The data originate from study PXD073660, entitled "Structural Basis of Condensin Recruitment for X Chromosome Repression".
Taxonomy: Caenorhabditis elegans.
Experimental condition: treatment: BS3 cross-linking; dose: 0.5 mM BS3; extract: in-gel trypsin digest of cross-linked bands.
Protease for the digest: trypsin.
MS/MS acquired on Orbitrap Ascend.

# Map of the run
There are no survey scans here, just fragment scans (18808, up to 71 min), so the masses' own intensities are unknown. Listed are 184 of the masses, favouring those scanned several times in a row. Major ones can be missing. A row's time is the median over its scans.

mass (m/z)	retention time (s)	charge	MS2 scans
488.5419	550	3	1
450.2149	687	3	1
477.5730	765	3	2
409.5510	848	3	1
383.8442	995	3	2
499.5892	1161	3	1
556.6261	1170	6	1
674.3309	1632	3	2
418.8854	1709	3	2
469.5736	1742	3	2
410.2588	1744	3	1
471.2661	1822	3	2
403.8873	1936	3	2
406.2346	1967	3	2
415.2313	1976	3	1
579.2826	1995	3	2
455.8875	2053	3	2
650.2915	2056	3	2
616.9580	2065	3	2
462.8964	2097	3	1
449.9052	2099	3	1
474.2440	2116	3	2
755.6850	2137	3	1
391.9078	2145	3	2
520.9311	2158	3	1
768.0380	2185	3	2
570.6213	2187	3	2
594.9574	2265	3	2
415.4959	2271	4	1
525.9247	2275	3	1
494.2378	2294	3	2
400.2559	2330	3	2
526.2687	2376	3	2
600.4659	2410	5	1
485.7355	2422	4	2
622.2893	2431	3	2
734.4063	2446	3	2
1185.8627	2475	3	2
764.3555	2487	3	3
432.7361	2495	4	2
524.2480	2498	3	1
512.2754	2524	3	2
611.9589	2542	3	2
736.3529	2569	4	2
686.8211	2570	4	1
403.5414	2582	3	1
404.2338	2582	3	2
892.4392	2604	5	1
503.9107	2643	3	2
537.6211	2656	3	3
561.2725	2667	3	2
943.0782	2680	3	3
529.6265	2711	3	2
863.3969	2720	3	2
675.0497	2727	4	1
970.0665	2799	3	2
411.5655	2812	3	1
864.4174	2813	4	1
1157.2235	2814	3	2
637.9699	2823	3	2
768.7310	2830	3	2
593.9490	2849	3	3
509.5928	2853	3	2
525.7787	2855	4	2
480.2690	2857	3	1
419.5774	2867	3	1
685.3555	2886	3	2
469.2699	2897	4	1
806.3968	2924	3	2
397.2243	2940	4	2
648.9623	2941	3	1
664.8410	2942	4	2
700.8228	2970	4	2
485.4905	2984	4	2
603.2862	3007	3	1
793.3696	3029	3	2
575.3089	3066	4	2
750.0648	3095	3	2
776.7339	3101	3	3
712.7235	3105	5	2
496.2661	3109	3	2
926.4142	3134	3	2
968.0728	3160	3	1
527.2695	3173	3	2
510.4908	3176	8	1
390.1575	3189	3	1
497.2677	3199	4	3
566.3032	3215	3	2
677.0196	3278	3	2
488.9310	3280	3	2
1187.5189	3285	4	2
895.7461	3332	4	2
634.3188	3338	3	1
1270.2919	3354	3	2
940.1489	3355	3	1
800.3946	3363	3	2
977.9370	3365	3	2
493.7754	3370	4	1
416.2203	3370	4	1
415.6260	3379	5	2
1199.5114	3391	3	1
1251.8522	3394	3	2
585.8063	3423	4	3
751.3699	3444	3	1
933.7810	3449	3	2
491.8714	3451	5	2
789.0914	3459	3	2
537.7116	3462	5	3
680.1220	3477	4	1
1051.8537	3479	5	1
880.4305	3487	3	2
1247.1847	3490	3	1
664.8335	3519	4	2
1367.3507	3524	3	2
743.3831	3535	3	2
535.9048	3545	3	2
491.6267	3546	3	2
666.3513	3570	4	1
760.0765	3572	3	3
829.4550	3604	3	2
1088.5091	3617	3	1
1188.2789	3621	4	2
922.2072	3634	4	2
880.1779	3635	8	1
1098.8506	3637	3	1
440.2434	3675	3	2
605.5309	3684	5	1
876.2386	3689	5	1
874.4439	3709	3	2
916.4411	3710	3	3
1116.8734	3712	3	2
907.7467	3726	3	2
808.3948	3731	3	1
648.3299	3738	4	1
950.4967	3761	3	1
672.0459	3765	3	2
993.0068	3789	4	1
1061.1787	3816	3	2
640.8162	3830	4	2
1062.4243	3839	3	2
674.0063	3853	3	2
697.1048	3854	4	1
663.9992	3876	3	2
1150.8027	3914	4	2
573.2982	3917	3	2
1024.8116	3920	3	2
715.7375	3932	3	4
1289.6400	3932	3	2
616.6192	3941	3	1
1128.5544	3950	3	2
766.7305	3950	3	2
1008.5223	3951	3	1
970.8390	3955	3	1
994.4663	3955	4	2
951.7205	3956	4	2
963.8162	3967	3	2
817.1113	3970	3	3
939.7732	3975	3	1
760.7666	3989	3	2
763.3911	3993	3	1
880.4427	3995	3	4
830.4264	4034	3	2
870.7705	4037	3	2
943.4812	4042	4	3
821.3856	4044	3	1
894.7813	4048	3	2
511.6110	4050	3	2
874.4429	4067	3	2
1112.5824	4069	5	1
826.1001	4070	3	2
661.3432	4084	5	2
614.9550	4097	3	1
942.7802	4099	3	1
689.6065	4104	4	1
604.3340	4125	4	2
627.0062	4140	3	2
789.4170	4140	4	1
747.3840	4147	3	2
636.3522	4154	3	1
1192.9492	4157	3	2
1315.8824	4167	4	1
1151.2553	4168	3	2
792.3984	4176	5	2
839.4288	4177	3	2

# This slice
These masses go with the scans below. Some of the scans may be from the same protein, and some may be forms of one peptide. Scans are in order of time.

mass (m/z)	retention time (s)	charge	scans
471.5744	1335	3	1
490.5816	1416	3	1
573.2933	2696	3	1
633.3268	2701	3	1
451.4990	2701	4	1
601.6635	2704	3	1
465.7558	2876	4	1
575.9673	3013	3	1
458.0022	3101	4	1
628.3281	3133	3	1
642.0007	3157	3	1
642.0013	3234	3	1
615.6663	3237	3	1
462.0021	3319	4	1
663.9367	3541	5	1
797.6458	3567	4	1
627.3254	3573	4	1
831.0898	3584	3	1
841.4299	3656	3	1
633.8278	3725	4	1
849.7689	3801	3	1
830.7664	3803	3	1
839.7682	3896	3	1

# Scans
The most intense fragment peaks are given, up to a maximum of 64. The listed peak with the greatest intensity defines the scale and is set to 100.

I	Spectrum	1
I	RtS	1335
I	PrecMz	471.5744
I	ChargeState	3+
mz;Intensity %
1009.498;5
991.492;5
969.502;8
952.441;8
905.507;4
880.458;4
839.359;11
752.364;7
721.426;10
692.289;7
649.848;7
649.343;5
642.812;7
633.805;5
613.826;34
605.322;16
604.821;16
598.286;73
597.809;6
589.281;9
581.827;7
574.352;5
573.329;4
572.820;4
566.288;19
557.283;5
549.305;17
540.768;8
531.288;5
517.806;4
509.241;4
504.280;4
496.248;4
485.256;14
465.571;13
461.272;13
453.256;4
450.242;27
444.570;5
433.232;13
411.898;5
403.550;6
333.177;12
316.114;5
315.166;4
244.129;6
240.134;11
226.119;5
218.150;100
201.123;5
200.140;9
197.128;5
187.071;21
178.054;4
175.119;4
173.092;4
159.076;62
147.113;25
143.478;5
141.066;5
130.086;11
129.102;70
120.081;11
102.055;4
Suggested sequence: DAEKTM(ox)FLKDAK
Posterior probability: 0.99
Competing matches: none
Interpreted peaks: y1 (147.113); y2 (218.150); y3 (333.177); y4 (461.272); y5 (574.352); y6 (721.426); y8 (969.502); y8²⁺ (485.256); y9²⁺ (549.305); y10²⁺ (613.826); y11²⁺ (649.343); y11³⁺ (433.232); b2 (187.071); b3 (316.114); b6 (692.289); b7 (839.359); b8 (952.441); b9²⁺ (540.768); b10²⁺ (598.286); b11²⁺ (633.805); y1-H2O (129.102); y1-NH3 (130.086); y2-H2O (200.140); y2-NH3 (201.123); y3-H2O (315.166); y8-CH4SO (905.507); y8-CH4SO²⁺ (453.256); y10-CH4SO²⁺ (581.827); y10-H2O²⁺ (604.821); b10-H2O²⁺ (589.281); a2 (159.076); precursor-CH4SO³⁺ (450.242); precursor-H2O³⁺ (465.571); KD internal (244.129); FLKD internal (504.280); TM(ox)FL internal (509.241); imm. E (102.055); imm. F (120.081); y10-H2O²⁺+i (605.322); y11²⁺+i (649.848)

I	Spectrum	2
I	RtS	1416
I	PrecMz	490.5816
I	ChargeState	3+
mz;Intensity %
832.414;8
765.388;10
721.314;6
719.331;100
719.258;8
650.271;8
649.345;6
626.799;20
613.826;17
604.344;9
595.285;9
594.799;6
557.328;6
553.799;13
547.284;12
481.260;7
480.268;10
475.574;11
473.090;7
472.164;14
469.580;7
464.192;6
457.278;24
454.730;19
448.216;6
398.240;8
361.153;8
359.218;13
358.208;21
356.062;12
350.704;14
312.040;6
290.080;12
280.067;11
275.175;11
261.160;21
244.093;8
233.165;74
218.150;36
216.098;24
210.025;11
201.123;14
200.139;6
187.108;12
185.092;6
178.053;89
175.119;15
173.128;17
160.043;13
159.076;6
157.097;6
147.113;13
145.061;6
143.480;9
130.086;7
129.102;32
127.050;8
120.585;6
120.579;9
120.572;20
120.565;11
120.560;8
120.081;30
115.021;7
Suggested sequence: D(cam)AEKTM(ox)FLKDAK
Posterior probability: 0.25
Competing matches: (cam)-DAEKTM(ox)FLKDAK (prob. 0.15); other (prob. 0.60)
The fragments leave the site open.
Interpreted peaks (top candidate): y1 (147.113); y2 (218.150); y10²⁺ (613.826); y11²⁺ (649.345); b2 (244.093); b10²⁺ (626.799); y1-H2O (129.102); y1-NH3 (130.086); y2-H2O (200.139); y2-NH3 (201.123); y5-NH3 (557.328); a1 (145.061); a2 (216.098); imm. F (120.081)

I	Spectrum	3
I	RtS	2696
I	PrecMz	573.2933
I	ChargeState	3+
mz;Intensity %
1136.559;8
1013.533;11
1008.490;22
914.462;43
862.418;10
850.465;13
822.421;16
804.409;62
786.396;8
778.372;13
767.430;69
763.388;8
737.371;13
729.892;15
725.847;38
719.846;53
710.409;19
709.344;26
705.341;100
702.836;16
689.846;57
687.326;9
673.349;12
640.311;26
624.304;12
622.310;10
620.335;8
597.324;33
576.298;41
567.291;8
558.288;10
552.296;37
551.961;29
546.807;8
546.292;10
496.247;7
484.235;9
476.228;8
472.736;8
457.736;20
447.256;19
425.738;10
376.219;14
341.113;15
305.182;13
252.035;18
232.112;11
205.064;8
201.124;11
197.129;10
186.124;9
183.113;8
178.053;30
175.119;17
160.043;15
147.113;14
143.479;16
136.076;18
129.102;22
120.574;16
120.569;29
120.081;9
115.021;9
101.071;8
Suggested sequence: KPEEILGM(ox)VEEAAGTK
Posterior probability: 0.99
Competing matches: none
Interpreted peaks: y1 (147.113); y3 (305.182); y4 (376.219); y5 (447.256); y6 (576.298); y7 (705.341); y8 (804.409); y9²⁺ (476.228); b4 (484.235); b5 (597.324); b6 (710.409); b7 (767.430); b8 (914.462); b8²⁺ (457.736); b9 (1013.533); y1-H2O (129.102); y6-H2O (558.288); y7-H2O (687.326); b8-CH4SO (850.465); precursor-CH4SO³⁺ (551.961); precursor-H2O³⁺ (567.291); GM(ox) internal (205.064); precursor-CH4SO³⁺+i (552.296)

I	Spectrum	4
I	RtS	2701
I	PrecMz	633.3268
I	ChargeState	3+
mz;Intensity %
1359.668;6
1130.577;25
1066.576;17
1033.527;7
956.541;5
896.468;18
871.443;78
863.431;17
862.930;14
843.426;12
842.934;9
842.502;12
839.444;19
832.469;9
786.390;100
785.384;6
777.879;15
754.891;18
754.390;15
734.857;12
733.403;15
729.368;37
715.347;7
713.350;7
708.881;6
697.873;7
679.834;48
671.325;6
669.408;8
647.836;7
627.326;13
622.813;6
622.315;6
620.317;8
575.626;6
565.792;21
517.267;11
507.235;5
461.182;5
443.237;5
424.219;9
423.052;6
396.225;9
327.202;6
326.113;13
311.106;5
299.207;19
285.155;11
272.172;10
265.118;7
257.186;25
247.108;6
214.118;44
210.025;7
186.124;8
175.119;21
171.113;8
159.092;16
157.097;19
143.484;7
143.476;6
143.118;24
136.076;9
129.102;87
Suggested sequence: GVGLNVNNPH(ox)FLIM(ox)QGR
Posterior probability: 0.35
Competing matches: other (prob. 0.65)
Interpreted peaks: y1 (175.119); y4 (507.235); y5 (620.317); y6 (733.403); y8 (1033.527); y8²⁺ (517.267); y9 (1130.577); y9²⁺ (565.792); y10²⁺ (622.813); y11²⁺ (679.834); y12²⁺ (729.368); y13²⁺ (786.390); y14²⁺ (842.934); y15²⁺ (871.443); b2 (157.097); b3 (214.118); b4 (327.202); y4-CH4SO (443.237); y6-CH4SO (669.408); y9-CH4SO (1066.576); y11-CH4SO²⁺ (647.836); y11-NH3²⁺ (671.325); y13-CH4SO²⁺ (754.390); y13-NH3²⁺ (777.879); y15-CH4SO²⁺ (839.444); y15-NH3²⁺ (862.930); b5-NH3 (424.219); a2 (129.102); a3 (186.124); a4 (299.207); precursor-H2O³⁺ (627.326); GL-CO internal (143.118); GL internal (171.113); GLN internal (285.155); y13-CH4SO²⁺+i (754.891); y15-NH3²⁺+i (863.431)

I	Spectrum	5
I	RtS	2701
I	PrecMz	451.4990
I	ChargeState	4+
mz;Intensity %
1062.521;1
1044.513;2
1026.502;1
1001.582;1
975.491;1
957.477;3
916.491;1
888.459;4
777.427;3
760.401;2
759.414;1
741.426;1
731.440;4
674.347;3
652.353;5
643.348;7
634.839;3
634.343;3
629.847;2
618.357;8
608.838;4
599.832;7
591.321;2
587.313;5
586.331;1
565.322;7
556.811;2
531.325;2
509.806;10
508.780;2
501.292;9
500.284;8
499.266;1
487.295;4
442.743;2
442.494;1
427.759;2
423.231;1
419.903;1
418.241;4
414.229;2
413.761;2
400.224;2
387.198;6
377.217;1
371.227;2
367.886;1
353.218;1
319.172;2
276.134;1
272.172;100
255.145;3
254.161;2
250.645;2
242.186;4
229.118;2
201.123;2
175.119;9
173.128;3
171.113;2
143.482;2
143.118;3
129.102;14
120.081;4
Suggested sequence: LKEVDRIFQSSIDPR
Posterior probability: 0.99
Competing matches: none
Interpreted peaks: y1 (175.119); y2 (272.172); y3 (387.198); y4 (500.284); y4²⁺ (250.645); y5 (587.313); y6 (674.347); y14⁴⁺ (423.231); b2 (242.186); b3 (371.227); b6 (741.426); b7²⁺ (427.759); b8 (1001.582); b8²⁺ (501.292); b9²⁺ (565.322); b9³⁺ (377.217); b10²⁺ (608.838); b11²⁺ (652.353); y2-H2O (254.161); y2-NH3 (255.145); b3-H2O (353.218); b9-NH3²⁺ (556.811); b10-H2O²⁺ (599.832); b11-H2O²⁺ (643.348); SI-CO internal (173.128); SI internal (201.123); EV internal (229.118); FQ internal (276.134); imm. F (120.081)

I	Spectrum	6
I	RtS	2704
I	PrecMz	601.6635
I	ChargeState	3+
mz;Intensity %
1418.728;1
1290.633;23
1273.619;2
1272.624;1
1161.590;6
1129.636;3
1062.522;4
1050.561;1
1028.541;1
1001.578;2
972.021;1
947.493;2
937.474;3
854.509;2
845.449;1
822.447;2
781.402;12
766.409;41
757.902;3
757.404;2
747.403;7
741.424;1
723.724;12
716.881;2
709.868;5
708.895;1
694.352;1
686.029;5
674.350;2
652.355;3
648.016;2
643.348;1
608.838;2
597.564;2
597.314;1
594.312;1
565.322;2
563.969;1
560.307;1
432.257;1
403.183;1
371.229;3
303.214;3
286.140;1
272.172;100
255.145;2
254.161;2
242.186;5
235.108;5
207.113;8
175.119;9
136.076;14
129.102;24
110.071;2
The same neutral mass as scan 5, at another charge and at about the same time. The peaks in common include scan 5's b6, b8, b9²⁺, b10²⁺, b11²⁺, y1, y2 and y6.
Suggested sequence: LKEVDRIFQSSIDPR
Posterior probability: 0.99
Competing matches: none
Interpreted peaks: y1 (175.119); y2 (272.172); y6 (674.350); y12²⁺ (716.881); y13²⁺ (781.402); y14²⁺ (845.449); y14³⁺ (563.969); b2 (242.186); b3 (371.229); b6 (741.424); b7 (854.509); b8 (1001.578); b9 (1129.636); b9²⁺ (565.322); b10²⁺ (608.838); b11²⁺ (652.355); b12²⁺ (708.895); b13²⁺ (766.409); y2-H2O (254.161); y2-NH3 (255.145); b11-H2O²⁺ (643.348); b13-H2O²⁺ (757.404); b13-NH3²⁺ (757.902); SSID internal (403.183)
Likely co-fragmented peptide: YALNYQRPPLHIDKFDEKR, 4+, precursor 601.57. Ions: b2 (235.108); y2 (303.214); y3 (432.257); y5 (694.352); y6 (822.447); y7 (937.474); y8 (1050.561)

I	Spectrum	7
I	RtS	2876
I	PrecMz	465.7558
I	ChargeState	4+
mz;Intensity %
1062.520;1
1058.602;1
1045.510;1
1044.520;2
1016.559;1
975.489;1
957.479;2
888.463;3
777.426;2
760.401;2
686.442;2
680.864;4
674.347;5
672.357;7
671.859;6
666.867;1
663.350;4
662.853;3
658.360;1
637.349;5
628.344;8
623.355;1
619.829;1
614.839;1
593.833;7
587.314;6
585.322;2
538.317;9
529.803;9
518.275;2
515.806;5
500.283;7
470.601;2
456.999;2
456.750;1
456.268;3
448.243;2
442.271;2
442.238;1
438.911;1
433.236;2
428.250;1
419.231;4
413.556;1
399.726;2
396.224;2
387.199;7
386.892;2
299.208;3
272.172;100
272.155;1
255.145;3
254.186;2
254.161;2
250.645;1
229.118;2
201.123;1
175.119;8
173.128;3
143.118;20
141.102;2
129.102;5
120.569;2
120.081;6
Suggested sequence: (cam)-LKEVDRIFQSSIDPR
Posterior probability: 0.45
Competing matches: LK(cam)EVDRIFQSSIDPR (prob. 0.30); other (prob. 0.25)
The fragments leave the site open.
Interpreted peaks (top candidate): y1 (175.119); y2 (272.172); y3 (387.199); y4 (500.283); y4²⁺ (250.645); y5 (587.314); y6 (674.347); b2 (299.208); b3 (428.250); b6²⁺ (399.726); b7²⁺ (456.268); b8 (1058.602); b8²⁺ (529.803); b9²⁺ (593.833); b9³⁺ (396.224); b10²⁺ (637.349); b11²⁺ (680.864); y2-H2O (254.161); y2-NH3 (255.145); b2-H2O²⁺ (141.102); b9-NH3²⁺ (585.322); b10-H2O²⁺ (628.344); b11-H2O²⁺ (671.859); b11-NH3²⁺ (672.357); a1 (143.118); SI-CO internal (173.128); SI internal (201.123); EV internal (229.118); imm. F (120.081)

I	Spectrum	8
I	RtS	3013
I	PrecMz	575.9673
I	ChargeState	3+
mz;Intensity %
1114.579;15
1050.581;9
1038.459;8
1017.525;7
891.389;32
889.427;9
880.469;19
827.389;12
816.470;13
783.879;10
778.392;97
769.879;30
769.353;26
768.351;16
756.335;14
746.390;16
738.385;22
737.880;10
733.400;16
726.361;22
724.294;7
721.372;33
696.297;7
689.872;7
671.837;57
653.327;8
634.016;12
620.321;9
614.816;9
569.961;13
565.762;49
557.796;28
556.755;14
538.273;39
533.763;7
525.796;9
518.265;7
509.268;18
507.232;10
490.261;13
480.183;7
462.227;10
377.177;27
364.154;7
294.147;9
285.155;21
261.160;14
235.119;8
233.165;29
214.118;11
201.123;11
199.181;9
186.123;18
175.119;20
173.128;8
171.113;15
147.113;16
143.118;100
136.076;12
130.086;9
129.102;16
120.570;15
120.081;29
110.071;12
Suggested sequence: GLNVNNPHFLIM(ox)QGR
Posterior probability: 0.99
Competing matches: none
Interpreted peaks: y1 (175.119); y4 (507.232); y5 (620.321); y6 (733.400); y7 (880.469); y8 (1017.525); y8²⁺ (509.268); y9 (1114.579); y9²⁺ (557.796); y10²⁺ (614.816); y11²⁺ (671.837); y12²⁺ (721.372); y13²⁺ (778.392); b2 (171.113); b3 (285.155); y7-CH4SO (816.470); y9-CH4SO (1050.581); y9-CH4SO²⁺ (525.796); y13-CH4SO²⁺ (746.390); y13-NH3²⁺ (769.879); a2 (143.118); precursor-H2O³⁺ (569.961); NV-CO internal (186.123); NV internal (214.118); FL-CO internal (233.165); PH internal (235.119); FL internal (261.160); imm. H (110.071); imm. F (120.081)

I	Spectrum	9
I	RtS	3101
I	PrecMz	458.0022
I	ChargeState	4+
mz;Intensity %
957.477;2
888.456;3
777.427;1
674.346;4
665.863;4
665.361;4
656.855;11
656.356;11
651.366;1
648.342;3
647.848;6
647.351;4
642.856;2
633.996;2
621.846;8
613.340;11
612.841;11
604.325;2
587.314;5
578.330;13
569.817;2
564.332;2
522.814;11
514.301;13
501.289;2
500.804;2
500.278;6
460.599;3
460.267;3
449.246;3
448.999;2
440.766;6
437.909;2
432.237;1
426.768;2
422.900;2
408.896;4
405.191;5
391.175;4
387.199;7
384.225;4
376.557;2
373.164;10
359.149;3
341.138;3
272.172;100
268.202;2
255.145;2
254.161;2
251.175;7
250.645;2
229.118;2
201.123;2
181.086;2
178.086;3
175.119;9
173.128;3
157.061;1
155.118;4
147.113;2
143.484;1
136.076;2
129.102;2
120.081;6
Against scan 6, this peptide measures about 26.01 Da heavier. Recurring here: scan 6's y1, y2 and y6. Moved by the same mass, divided by the ion's charge: scan 6's b2 to 268.202, b9²⁺ to 578.330, b10²⁺ to 621.846, b11²⁺ to 665.361.
Suggested sequence: (+26)-LKEVDRIFQSSIDPR
Posterior probability: 0.85
Competing matches: other (prob. 0.15)
Interpreted peaks: y1 (175.119); y2 (272.172); y3 (387.199); y4 (500.278); y4²⁺ (250.645); y5 (587.314); y6 (674.346); b2 (268.202); b6²⁺ (384.225); b7²⁺ (440.766); b8²⁺ (514.301); b9²⁺ (578.330); b10²⁺ (621.846); b11²⁺ (665.361); y2-H2O (254.161); y2-NH3 (255.145); b2-NH3 (251.175); b9-NH3²⁺ (569.817); b10-H2O²⁺ (612.841); b11-H2O²⁺ (656.356); b11-NH3²⁺ (656.855); SI-CO internal (173.128); SI internal (201.123); EV internal (229.118); imm. F (120.081); b10-H2O²⁺+i (613.340); b11²⁺+i (665.863)

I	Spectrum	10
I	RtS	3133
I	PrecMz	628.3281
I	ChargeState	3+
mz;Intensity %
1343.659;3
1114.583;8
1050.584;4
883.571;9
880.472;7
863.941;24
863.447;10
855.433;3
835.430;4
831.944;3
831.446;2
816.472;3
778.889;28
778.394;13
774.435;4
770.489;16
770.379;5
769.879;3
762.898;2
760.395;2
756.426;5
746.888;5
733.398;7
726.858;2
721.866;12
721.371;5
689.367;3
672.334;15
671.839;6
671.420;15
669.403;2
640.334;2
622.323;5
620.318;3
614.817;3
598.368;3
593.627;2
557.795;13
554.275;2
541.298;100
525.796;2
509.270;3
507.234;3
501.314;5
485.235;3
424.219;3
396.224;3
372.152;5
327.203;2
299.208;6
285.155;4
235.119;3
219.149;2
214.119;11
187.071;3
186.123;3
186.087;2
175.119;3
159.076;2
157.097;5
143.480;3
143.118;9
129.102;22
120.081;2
Suggested sequence: GVGLNVN(deam)NPHFLIM(ox)QGR
Posterior probability: 0.45
Competing matches: GVGLN(deam)VNNPHFLIM(ox)QGR (prob. 0.25); GVGLNVNNPHFLIM(ox)QGR picked at isotope +1 (prob. 0.10); other (prob. 0.20)
Interpreted peaks (top candidate): y1 (175.119); y4 (507.234); y5 (620.318); y6 (733.398); y7 (880.472); y8²⁺ (509.270); y9 (1114.583); y9²⁺ (557.795); y10²⁺ (614.817); y11 (1343.659); y11²⁺ (672.334); y12²⁺ (721.866); y13²⁺ (778.889); y14²⁺ (835.430); y15²⁺ (863.941); b2 (157.097); b3 (214.119); b4 (327.203); y6-CH4SO (669.403); y7-CH4SO (816.472); y7-NH3 (863.447); y9-CH4SO (1050.584); y9-CH4SO²⁺ (525.796); y11-CH4SO²⁺ (640.334); y13-CH4SO²⁺ (746.888); y13-NH3²⁺ (770.379); y15-CH4SO²⁺ (831.944); y15-NH3²⁺ (855.433); b5-NH3 (424.219); a2 (129.102); a3 (186.123); a4 (299.208); precursor-H2O³⁺ (622.323); QG internal (186.087); PH internal (235.119); GLN internal (285.155); imm. F (120.081)

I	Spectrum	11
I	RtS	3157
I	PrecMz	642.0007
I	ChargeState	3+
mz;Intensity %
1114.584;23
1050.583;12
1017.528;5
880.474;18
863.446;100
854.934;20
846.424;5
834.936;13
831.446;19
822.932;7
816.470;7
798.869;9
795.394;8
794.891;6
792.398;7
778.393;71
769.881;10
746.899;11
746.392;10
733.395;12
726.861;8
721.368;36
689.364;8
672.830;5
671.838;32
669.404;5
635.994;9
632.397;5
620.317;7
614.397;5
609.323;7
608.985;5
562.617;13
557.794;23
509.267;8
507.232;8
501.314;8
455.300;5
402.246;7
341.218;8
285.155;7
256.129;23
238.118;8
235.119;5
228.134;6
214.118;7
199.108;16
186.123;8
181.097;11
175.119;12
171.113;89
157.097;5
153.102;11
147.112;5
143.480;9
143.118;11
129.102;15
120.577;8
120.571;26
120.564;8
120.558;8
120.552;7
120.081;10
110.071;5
Against scan 8, this peptide measures about 198.10 Da heavier. The peaks in common include that scan's y7, y8, y8²⁺, y9, y9²⁺, y11²⁺, y12²⁺ and y13²⁺.
Suggested sequence: (ac)-GVGLNVNNPHFLIM(ox)QGR
Posterior probability: 0.80
Competing matches: other (prob. 0.20)
Interpreted peaks: y1 (175.119); y4 (507.232); y5 (620.317); y6 (733.395); y7 (880.474); y8 (1017.528); y8²⁺ (509.267); y9 (1114.584); y9²⁺ (557.794); y11²⁺ (671.838); y12²⁺ (721.368); y13²⁺ (778.393); y14²⁺ (834.936); y15²⁺ (863.446); y16³⁺ (608.985); b2 (199.108); b3 (256.129); y6-CH4SO (669.404); y7-CH4SO (816.470); y9-CH4SO (1050.583); y13-CH4SO²⁺ (746.392); y13-NH3²⁺ (769.881); y15-CH4SO²⁺ (831.446); y15-NH3²⁺ (854.934); b2-H2O (181.097); b3-H2O (238.118); b8-H2O (792.398); a2 (171.113); a3 (228.134); precursor-H2O³⁺ (635.994); VG-CO internal (129.102); VG internal (157.097); NV-CO internal (186.123); NV internal (214.118); PH internal (235.119); GLN internal (285.155); imm. H (110.071); imm. F (120.081); y16³⁺+i (609.323); y13-CH4SO²⁺+i (746.899)

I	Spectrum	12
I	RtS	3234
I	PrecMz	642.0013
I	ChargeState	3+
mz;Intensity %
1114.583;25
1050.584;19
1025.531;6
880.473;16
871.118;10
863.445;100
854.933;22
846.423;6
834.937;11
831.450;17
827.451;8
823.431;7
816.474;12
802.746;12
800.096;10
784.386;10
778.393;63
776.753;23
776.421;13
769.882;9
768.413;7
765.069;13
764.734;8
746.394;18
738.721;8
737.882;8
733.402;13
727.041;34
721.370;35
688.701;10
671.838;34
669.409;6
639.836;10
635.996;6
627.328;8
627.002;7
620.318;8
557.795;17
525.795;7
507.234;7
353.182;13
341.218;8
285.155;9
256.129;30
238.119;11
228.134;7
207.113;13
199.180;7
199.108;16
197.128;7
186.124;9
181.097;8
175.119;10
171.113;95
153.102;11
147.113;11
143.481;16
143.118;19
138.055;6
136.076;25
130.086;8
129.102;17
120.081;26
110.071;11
Relative to scan 8, this peptide measures about 198.10 Da heavier. The peaks in common include scan 8's y5, y6, y7, y9, y9²⁺, y11²⁺, y12²⁺ and y13²⁺.
Suggested sequence: (ac)-GVGLNVNNPHFLIM(ox)QGR
Posterior probability: 0.75
Competing matches: other (prob. 0.25)
Interpreted peaks: y1 (175.119); y4 (507.234); y5 (620.318); y6 (733.402); y7 (880.473); y9 (1114.583); y9²⁺ (557.795); y11²⁺ (671.838); y12²⁺ (721.370); y13²⁺ (778.393); y14²⁺ (834.937); y15²⁺ (863.445); b2 (199.108); b3 (256.129); y6-CH4SO (669.409); y7-CH4SO (816.474); y9-CH4SO (1050.584); y9-CH4SO²⁺ (525.795); y11-CH4SO²⁺ (639.836); y13-CH4SO²⁺ (746.394); y13-NH3²⁺ (769.882); y15-CH4SO²⁺ (831.450); y15-NH3²⁺ (854.933); b2-H2O (181.097); b3-H2O (238.119); a2 (171.113); a3 (228.134); precursor-H2O³⁺ (635.996); GLN internal (285.155); imm. H (110.071); imm. F (120.081)

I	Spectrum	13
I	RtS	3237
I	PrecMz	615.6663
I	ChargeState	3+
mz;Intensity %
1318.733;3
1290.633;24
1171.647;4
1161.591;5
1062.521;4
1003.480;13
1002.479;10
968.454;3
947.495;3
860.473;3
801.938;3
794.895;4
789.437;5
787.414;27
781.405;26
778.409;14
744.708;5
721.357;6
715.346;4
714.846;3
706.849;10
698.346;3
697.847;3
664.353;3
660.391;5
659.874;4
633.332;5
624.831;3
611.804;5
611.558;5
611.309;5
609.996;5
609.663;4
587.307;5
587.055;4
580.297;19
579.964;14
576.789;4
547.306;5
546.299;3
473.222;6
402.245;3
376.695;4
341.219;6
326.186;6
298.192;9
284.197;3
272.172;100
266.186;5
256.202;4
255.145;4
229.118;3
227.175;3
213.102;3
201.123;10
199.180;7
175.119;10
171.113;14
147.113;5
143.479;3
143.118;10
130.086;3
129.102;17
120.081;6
Suggested sequence: (ac)-LKEVDRIFQSSIDPR
Posterior probability: 0.35
Competing matches: other (prob. 0.65)
Interpreted peaks: y1 (175.119); y2 (272.172); y13²⁺ (781.405); b2 (284.197); b9 (1171.647); b13²⁺ (787.414); y2-NH3 (255.145); b2-H2O (266.186); b11-H2O²⁺ (664.353); b13-H2O²⁺ (778.409); a2 (256.202); precursor-H2O³⁺ (609.663); precursor-NH3³⁺ (609.996); SI internal (201.123); EV internal (229.118); imm. F (120.081)

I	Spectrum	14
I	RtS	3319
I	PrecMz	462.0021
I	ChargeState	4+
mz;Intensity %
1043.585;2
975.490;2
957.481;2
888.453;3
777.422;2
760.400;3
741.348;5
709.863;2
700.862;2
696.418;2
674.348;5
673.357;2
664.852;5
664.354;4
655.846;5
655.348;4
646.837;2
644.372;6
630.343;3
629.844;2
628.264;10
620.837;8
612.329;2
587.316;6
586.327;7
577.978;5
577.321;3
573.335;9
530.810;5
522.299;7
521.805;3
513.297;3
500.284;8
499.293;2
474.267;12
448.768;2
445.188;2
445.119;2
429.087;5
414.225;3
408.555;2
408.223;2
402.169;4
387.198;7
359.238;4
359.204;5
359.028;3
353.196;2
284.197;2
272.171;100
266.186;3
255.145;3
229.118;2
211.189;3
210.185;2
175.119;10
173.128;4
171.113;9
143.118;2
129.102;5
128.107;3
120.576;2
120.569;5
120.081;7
Relative to scan 6, the neutral mass is about 42.01 Da heavier. Shared peaks include that scan's y1, y2 and y6. Shifted by that mass, divided by the ion's charge: scan 6's b2 to 284.197, b8 to 1043.585, b9²⁺ to 586.327, b10²⁺ to 629.844, b11²⁺ to 673.357.
Suggested sequence: (ac)-LKEVDRIFQSSIDPR
Posterior probability: 0.85
Competing matches: other (prob. 0.15)
Interpreted peaks: y1 (175.119); y2 (272.171); y3 (387.198); y4 (500.284); y5 (587.316); y6 (674.348); b2 (284.197); b7²⁺ (448.768); b8 (1043.585); b8²⁺ (522.299); b9²⁺ (586.327); b10²⁺ (629.844); b11²⁺ (673.357); y2-NH3 (255.145); b2-H2O (266.186); b8-H2O²⁺ (513.297); b9-H2O²⁺ (577.321); b10-H2O²⁺ (620.837); b11-H2O²⁺ (664.354); b11-NH3²⁺ (664.852); a1 (128.107); EV internal (229.118); imm. F (120.081); b10²⁺+i (630.343)

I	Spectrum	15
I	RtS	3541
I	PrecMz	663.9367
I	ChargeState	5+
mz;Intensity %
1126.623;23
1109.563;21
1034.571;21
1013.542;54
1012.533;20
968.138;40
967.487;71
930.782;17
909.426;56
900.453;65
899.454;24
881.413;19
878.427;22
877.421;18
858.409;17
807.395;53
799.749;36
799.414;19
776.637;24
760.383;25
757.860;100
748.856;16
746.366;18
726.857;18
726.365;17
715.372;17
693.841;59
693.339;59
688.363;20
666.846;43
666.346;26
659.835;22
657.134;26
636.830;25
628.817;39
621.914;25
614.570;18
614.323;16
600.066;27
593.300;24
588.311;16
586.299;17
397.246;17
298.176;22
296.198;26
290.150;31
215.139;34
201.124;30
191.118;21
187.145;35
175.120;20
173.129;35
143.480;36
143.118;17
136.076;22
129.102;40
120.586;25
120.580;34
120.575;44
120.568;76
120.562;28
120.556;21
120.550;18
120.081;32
Suggested sequence: ITTVLNMKPEEILGM(diox)VEEAAGTKM(ox)YDQKK
Posterior probability: 0.40
Competing matches: other (prob. 0.60)
Interpreted peaks: y10²⁺ (593.300); y11²⁺ (628.817); y12²⁺ (693.339); y13²⁺ (757.860); y14²⁺ (807.395); b2 (215.139); y1-H2O (129.102); y13-H2O²⁺ (748.856); b3-H2O (298.176); b4-H2O (397.246); a2 (187.145); imm. Y (136.076); y12²⁺+i (693.841)

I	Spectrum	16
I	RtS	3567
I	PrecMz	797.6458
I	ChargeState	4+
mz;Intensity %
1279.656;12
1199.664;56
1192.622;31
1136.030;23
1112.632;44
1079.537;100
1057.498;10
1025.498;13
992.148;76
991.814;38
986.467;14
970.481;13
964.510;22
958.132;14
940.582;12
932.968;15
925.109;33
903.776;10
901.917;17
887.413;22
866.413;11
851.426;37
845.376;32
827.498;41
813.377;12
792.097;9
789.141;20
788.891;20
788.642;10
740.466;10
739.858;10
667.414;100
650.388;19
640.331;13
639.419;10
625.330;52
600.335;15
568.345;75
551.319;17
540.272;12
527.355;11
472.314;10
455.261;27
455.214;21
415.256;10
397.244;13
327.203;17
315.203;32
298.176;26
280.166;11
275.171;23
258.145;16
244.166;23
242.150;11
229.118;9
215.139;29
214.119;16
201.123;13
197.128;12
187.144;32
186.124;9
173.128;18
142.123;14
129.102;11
Suggested sequence: ITTVLNMKPEEILGM(diox)VEEAAGTKM(ox)YDQK
Posterior probability: 0.25
Competing matches: ITTVLNM(diox)KPEEILGMVEEAAGTKM(ox)YDQK (prob. 0.10); other (prob. 0.65)
The fragments leave the site open.
Interpreted peaks (top candidate): y2 (275.171); y8 (986.467); y9 (1057.498); y23³⁺ (887.413); y24³⁺ (925.109); y25³⁺ (958.132); y26³⁺ (991.814); y27³⁺ (1025.498); b2 (215.139); b4 (415.256); y1-H2O (129.102); y2-NH3 (258.145); b2-H2O (197.128); b3-H2O (298.176); b4-H2O (397.244); a2 (187.144); VLN internal (327.203); y26³⁺+i (992.148)

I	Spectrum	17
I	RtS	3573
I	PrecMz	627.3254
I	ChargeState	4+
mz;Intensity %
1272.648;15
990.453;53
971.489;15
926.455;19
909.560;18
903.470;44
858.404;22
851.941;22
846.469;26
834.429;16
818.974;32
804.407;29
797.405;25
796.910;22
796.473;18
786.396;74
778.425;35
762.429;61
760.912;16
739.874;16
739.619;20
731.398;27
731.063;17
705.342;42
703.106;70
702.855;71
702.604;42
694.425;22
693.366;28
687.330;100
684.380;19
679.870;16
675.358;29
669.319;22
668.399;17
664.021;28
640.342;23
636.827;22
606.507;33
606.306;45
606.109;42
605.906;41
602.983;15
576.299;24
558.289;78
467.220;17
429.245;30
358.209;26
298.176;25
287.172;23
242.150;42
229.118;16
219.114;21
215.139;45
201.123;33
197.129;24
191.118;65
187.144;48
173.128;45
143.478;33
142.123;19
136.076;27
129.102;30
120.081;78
Against scan 3, this peptide measures about 788.41 Da heavier. Recurring here: scan 3's y6, y7 and y8. Shifted by that mass, divided by the ion's charge: scan 3's b4 to 1272.648 (b11 here), b8²⁺ to 851.941 (b15²⁺ here).
Suggested sequence: ITTVLNM(ox)KPEEILGM(ox)VEEAAGTK
Posterior probability: 0.90
Competing matches: none
Interpreted peaks: y6 (576.299); y7 (705.342); y8 (804.407); b2 (215.139); b11 (1272.648); b11²⁺ (636.827); b12²⁺ (693.366); b14²⁺ (778.425); b15²⁺ (851.941); y1-H2O (129.102); y3-H2O (287.172); y4-H2O (358.209); y5-H2O (429.245); y6-H2O (558.289); y7-H2O (687.330); y8-H2O (786.396); y9-H2O²⁺ (467.220); y10-H2O (990.453); b2-H2O (197.129); b3-H2O (298.176); a2 (187.144)

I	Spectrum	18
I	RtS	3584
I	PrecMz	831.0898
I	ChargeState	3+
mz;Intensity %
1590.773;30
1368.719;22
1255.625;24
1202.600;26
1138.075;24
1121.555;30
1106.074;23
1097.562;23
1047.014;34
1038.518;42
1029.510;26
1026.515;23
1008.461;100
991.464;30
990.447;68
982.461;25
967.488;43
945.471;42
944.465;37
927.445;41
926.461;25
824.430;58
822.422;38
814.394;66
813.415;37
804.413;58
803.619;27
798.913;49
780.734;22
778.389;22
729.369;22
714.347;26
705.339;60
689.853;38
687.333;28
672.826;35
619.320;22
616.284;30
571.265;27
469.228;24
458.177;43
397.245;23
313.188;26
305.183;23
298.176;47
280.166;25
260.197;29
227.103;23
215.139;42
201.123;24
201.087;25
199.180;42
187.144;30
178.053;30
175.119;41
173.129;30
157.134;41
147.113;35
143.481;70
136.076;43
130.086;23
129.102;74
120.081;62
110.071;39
Against scan 17, this peptide measures about 15.02 Da lighter. Shared peaks include scan 17's b2, y7 and y8.
Suggested sequence: ITTVLN(deam)MKPEEILGM(ox)VEEAAGTK
Posterior probability: 0.55
Competing matches: ITTVLNMKPEEILGM(ox)VEEAAGTK picked at isotope +1 (prob. 0.15); other (prob. 0.30)
The 1 Da shift has two readings: isotope or deamidation.
Interpreted peaks (top candidate): y1 (147.113); y3 (305.183); y7 (705.339); y8 (804.413); y10 (1008.461); y11 (1121.555); y18²⁺ (982.461); b2 (215.139); y1-H2O (129.102); y1-NH3 (130.086); y7-H2O (687.333); y10-CH4SO (944.465); y10-H2O (990.447); b3-H2O (298.176); b4-H2O (397.245); a2 (187.144); PEEI internal (469.228); y10-CH4SO+i (945.471)

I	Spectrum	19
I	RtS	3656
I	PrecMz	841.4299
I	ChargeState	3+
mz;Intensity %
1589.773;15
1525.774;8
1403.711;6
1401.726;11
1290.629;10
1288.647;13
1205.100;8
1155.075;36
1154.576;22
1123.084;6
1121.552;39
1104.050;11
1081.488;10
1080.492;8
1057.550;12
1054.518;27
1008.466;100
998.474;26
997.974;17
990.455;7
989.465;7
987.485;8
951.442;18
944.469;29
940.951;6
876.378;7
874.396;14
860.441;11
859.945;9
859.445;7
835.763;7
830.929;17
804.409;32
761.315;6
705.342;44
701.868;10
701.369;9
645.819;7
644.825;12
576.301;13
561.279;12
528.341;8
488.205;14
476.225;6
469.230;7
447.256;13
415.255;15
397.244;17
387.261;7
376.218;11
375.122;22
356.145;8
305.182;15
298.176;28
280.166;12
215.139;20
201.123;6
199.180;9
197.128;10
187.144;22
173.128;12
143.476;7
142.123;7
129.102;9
Relative to scan 17, this peptide measures about 16.00 Da heavier. Shared peaks include that scan's b2, y6, y7 and y8. Shifted by that mass, divided by the ion's charge: that scan's b11 to 1288.647, b11²⁺ to 644.825, b12²⁺ to 701.369, b15²⁺ to 859.945.
Suggested sequence: ITTVLNM(diox)KPEEILGM(ox)VEEAAGTK
Posterior probability: 0.90
Competing matches: none
Interpreted peaks: y3 (305.182); y4 (376.218); y5 (447.256); y6 (576.301); y7 (705.342); y8 (804.409); y9 (951.442); y9²⁺ (476.225); y10 (1008.466); y11 (1121.552); y11²⁺ (561.279); y15 (1589.773); y16²⁺ (859.445); y17²⁺ (940.951); y18²⁺ (997.974); y19²⁺ (1054.518); y20²⁺ (1104.050); y21²⁺ (1154.576); y22²⁺ (1205.100); b2 (215.139); b4 (415.255); b5 (528.341); b11 (1288.647); b11²⁺ (644.825); b12 (1401.726); b12²⁺ (701.369); b15²⁺ (859.945); y1-H2O (129.102); y10-CH4SO (944.469); y10-H2O (990.455); y11-CH4SO (1057.550); y15-CH4SO (1525.774); y18-NH3²⁺ (989.465); b2-H2O (197.128); b3-H2O (298.176); b4-H2O (397.244); a2 (187.144); a4 (387.261); TV-CO internal (173.128); TV internal (201.123); PEE internal (356.145); PEEI internal (469.230); b12²⁺+i (701.868); b15²⁺+i (860.441); y18²⁺+i (998.474); y21²⁺+i (1155.075)

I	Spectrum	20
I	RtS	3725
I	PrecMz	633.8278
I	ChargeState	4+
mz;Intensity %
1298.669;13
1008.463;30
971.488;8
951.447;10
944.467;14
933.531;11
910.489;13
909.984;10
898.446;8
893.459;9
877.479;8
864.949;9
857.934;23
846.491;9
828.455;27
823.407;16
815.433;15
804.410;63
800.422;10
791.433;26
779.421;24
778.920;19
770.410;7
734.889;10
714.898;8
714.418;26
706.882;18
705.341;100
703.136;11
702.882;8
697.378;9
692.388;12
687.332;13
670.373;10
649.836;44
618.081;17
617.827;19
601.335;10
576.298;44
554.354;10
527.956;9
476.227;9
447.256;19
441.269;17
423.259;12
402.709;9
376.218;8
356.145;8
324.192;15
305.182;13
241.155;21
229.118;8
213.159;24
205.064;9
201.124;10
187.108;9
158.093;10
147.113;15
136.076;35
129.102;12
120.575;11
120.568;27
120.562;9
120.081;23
Against scan 17, the neutral mass is about 26.01 Da heavier. Recurring here: scan 17's y6, y7 and y8. Moved by the same mass, divided by the ion's charge: scan 17's b11 to 1298.669, b11²⁺ to 649.836, b14²⁺ to 791.433, b15²⁺ to 864.949.
Suggested sequence: (ac)-ITTVLNMKPEEILGM(ox)VEEAAGTK
Posterior probability: 0.60
Competing matches: other (prob. 0.40)
Interpreted peaks: y1 (147.113); y3 (305.182); y4 (376.218); y5 (447.256); y6 (576.298); y7 (705.341); y8 (804.410); y8²⁺ (402.709); y9 (951.447); y9²⁺ (476.227); y10 (1008.463); y12²⁺ (617.827); b7 (815.433); b11 (1298.669); b11²⁺ (649.836); b14²⁺ (791.433); b15²⁺ (864.949); y1-H2O (129.102); y7-H2O (687.332); y10-CH4SO (944.467); b12-H2O²⁺ (697.378); TV internal (201.124); GM(ox) internal (205.064); VL internal (213.159); VE internal (229.118); PEE internal (356.145)

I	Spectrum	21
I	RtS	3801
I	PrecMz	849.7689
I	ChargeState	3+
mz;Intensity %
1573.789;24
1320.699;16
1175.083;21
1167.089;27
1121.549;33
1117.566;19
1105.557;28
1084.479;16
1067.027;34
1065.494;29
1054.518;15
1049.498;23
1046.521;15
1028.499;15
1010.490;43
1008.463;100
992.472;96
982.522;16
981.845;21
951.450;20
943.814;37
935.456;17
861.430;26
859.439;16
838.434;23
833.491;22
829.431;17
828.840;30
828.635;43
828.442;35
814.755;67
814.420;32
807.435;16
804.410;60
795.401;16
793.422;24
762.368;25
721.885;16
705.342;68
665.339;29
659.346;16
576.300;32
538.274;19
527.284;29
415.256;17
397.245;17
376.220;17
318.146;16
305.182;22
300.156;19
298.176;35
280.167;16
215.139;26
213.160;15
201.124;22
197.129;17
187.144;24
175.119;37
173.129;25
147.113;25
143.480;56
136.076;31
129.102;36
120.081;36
Compared with scan 17, the neutral mass is about 41.01 Da heavier. Recurring here: that scan's b2, y6, y7 and y8.
Suggested sequence: ITTVLNM(cam)KP(ox)EEILGMVEEAAGTK
Posterior probability: 0.60
Competing matches: ITTVLNM(cam)KPEEILGM(ox)VEEAAGTK (prob. 0.05); ITTVLNMK(cam)PEEILGM(ox)VEEAAGTK (prob. 0.05); other (prob. 0.30)
The fragments leave the site open.
Interpreted peaks (top candidate): y1 (147.113); y3 (305.182); y4 (376.220); y6 (576.300); y7 (705.342); y8 (804.410); y9 (935.456); y10 (992.472); y11 (1105.557); y16²⁺ (859.439); y18²⁺ (1010.490); y19²⁺ (1067.027); y21²⁺ (1167.089); b2 (215.139); b4 (415.256); b11²⁺ (665.339); b12²⁺ (721.885); y1-H2O (129.102); b2-H2O (197.129); b3-H2O (298.176); b4-H2O (397.245); a2 (187.144)

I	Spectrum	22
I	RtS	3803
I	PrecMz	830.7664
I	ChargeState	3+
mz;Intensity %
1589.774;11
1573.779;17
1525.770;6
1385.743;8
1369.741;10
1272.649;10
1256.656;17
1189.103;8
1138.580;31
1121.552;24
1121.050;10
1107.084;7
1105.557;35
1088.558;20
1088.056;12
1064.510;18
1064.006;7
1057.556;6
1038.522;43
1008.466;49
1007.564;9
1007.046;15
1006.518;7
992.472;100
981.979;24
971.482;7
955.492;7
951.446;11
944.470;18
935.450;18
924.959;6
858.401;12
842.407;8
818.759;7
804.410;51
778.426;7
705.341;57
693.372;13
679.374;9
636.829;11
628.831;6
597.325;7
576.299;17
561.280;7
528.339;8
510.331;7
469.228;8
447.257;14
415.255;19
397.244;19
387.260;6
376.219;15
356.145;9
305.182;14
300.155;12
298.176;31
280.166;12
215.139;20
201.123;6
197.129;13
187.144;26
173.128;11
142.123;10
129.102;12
Relative to scan 17, the neutral mass is about 16.00 Da lighter. The peaks in common include scan 17's b2, b11, b11²⁺, b12²⁺, b14²⁺, y6, y7 and y8.
Suggested sequence: ITTVLNM(ox)KPEEILGMVEEAAGTK
Posterior probability: 0.95
Competing matches: none
Interpreted peaks: y3 (305.182); y4 (376.219); y5 (447.257); y6 (576.299); y7 (705.341); y8 (804.410); y9 (935.450); y10 (992.472); y11 (1105.557); y15 (1573.779); y17²⁺ (924.959); y18²⁺ (981.979); y19²⁺ (1038.522); y20²⁺ (1088.056); y21²⁺ (1138.580); y22²⁺ (1189.103); b2 (215.139); b4 (415.255); b5 (528.339); b11 (1272.649); b11²⁺ (636.829); b12 (1385.743); b12²⁺ (693.372); b14²⁺ (778.426); y1-H2O (129.102); y19-CH4SO²⁺ (1006.518); b2-H2O (197.129); b3-H2O (298.176); b4-H2O (397.244); b5-H2O (510.331); a2 (187.144); a4 (387.260); TV-CO internal (173.128); TV internal (201.123); PEE internal (356.145); PEEI internal (469.228); y20²⁺+i (1088.558)

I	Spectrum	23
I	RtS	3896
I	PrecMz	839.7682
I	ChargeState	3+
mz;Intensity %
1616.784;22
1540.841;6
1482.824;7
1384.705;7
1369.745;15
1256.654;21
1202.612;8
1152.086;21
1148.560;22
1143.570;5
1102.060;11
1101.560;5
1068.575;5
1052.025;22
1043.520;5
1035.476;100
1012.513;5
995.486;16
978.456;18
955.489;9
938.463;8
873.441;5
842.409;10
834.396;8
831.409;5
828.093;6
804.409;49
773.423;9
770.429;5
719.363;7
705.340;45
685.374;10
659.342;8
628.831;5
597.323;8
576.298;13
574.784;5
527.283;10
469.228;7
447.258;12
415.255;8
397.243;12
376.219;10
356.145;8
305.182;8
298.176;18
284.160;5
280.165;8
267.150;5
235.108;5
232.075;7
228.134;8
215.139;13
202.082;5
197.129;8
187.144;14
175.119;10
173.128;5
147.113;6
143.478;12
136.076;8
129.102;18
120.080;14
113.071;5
Suggested sequence: not identified

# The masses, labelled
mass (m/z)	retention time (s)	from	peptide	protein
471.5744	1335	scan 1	DAEKTM(ox)FLKDAK	mix-1
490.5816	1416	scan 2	D(cam)AEKTM(ox)FLKDAK (only a guess)	mix-1, if the peptide is right
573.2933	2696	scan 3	KPEEILGM(ox)VEEAAGTK	mix-1
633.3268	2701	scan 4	GVGLNVNNPH(ox)FLIM(ox)QGR (only a guess)	mix-1, if the peptide is right
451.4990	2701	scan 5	LKEVDRIFQSSIDPR	mix-1
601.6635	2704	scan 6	LKEVDRIFQSSIDPR	mix-1
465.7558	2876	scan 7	(cam)-LKEVDRIFQSSIDPR (only a guess)	mix-1, if the peptide is right
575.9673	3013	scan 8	GLNVNNPHFLIM(ox)QGR	mix-1
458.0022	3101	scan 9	(+26)-LKEVDRIFQSSIDPR	mix-1
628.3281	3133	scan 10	GVGLNVN(deam)NPHFLIM(ox)QGR (modification uncertain)	mix-1
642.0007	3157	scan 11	(ac)-GVGLNVNNPHFLIM(ox)QGR (uncertain)	mix-1, if the peptide is right
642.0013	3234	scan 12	(ac)-GVGLNVNNPHFLIM(ox)QGR (uncertain)	mix-1, if the peptide is right
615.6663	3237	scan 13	(ac)-LKEVDRIFQSSIDPR (only a guess)	mix-1, if the peptide is right
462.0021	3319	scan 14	(ac)-LKEVDRIFQSSIDPR	mix-1
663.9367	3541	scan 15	ITTVLNMKPEEILGM(diox)VEEAAGTKM(ox)YDQKK (only a guess)	mix-1, if the peptide is right
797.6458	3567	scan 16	ITTVLNMKPEEILGM(diox)VEEAAGTKM(ox)YDQK (only a guess)	mix-1, if the peptide is right
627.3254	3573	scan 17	ITTVLNM(ox)KPEEILGM(ox)VEEAAGTK	mix-1
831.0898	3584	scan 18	ITTVLN(deam)MKPEEILGM(ox)VEEAAGTK (uncertain)	mix-1, if the peptide is right
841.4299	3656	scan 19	ITTVLNM(diox)KPEEILGM(ox)VEEAAGTK	mix-1
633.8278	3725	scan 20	(ac)-ITTVLNMKPEEILGM(ox)VEEAAGTK (uncertain)	mix-1, if the peptide is right
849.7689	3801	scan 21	ITTVLNM(cam)KP(ox)EEILGMVEEAAGTK (uncertain)	mix-1, if the peptide is right
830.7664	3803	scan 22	ITTVLNM(ox)KPEEILGMVEEAAGTK	mix-1
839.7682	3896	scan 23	unknown	-

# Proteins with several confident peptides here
- Scans 1, 3, 5, 6, 8, 9, 10, 14, 17, 19 and 22: 6 peptides of Mitotic chromosome and X-chromosome-associated protein mix-1 (mix-1, Q09591). These scans cover residues 134-173 and 181-207 of its 1244 residues. Scans 2, 4, 7, 11, 12, 13, 15, 16, 18, 20 and 21 may belong here too.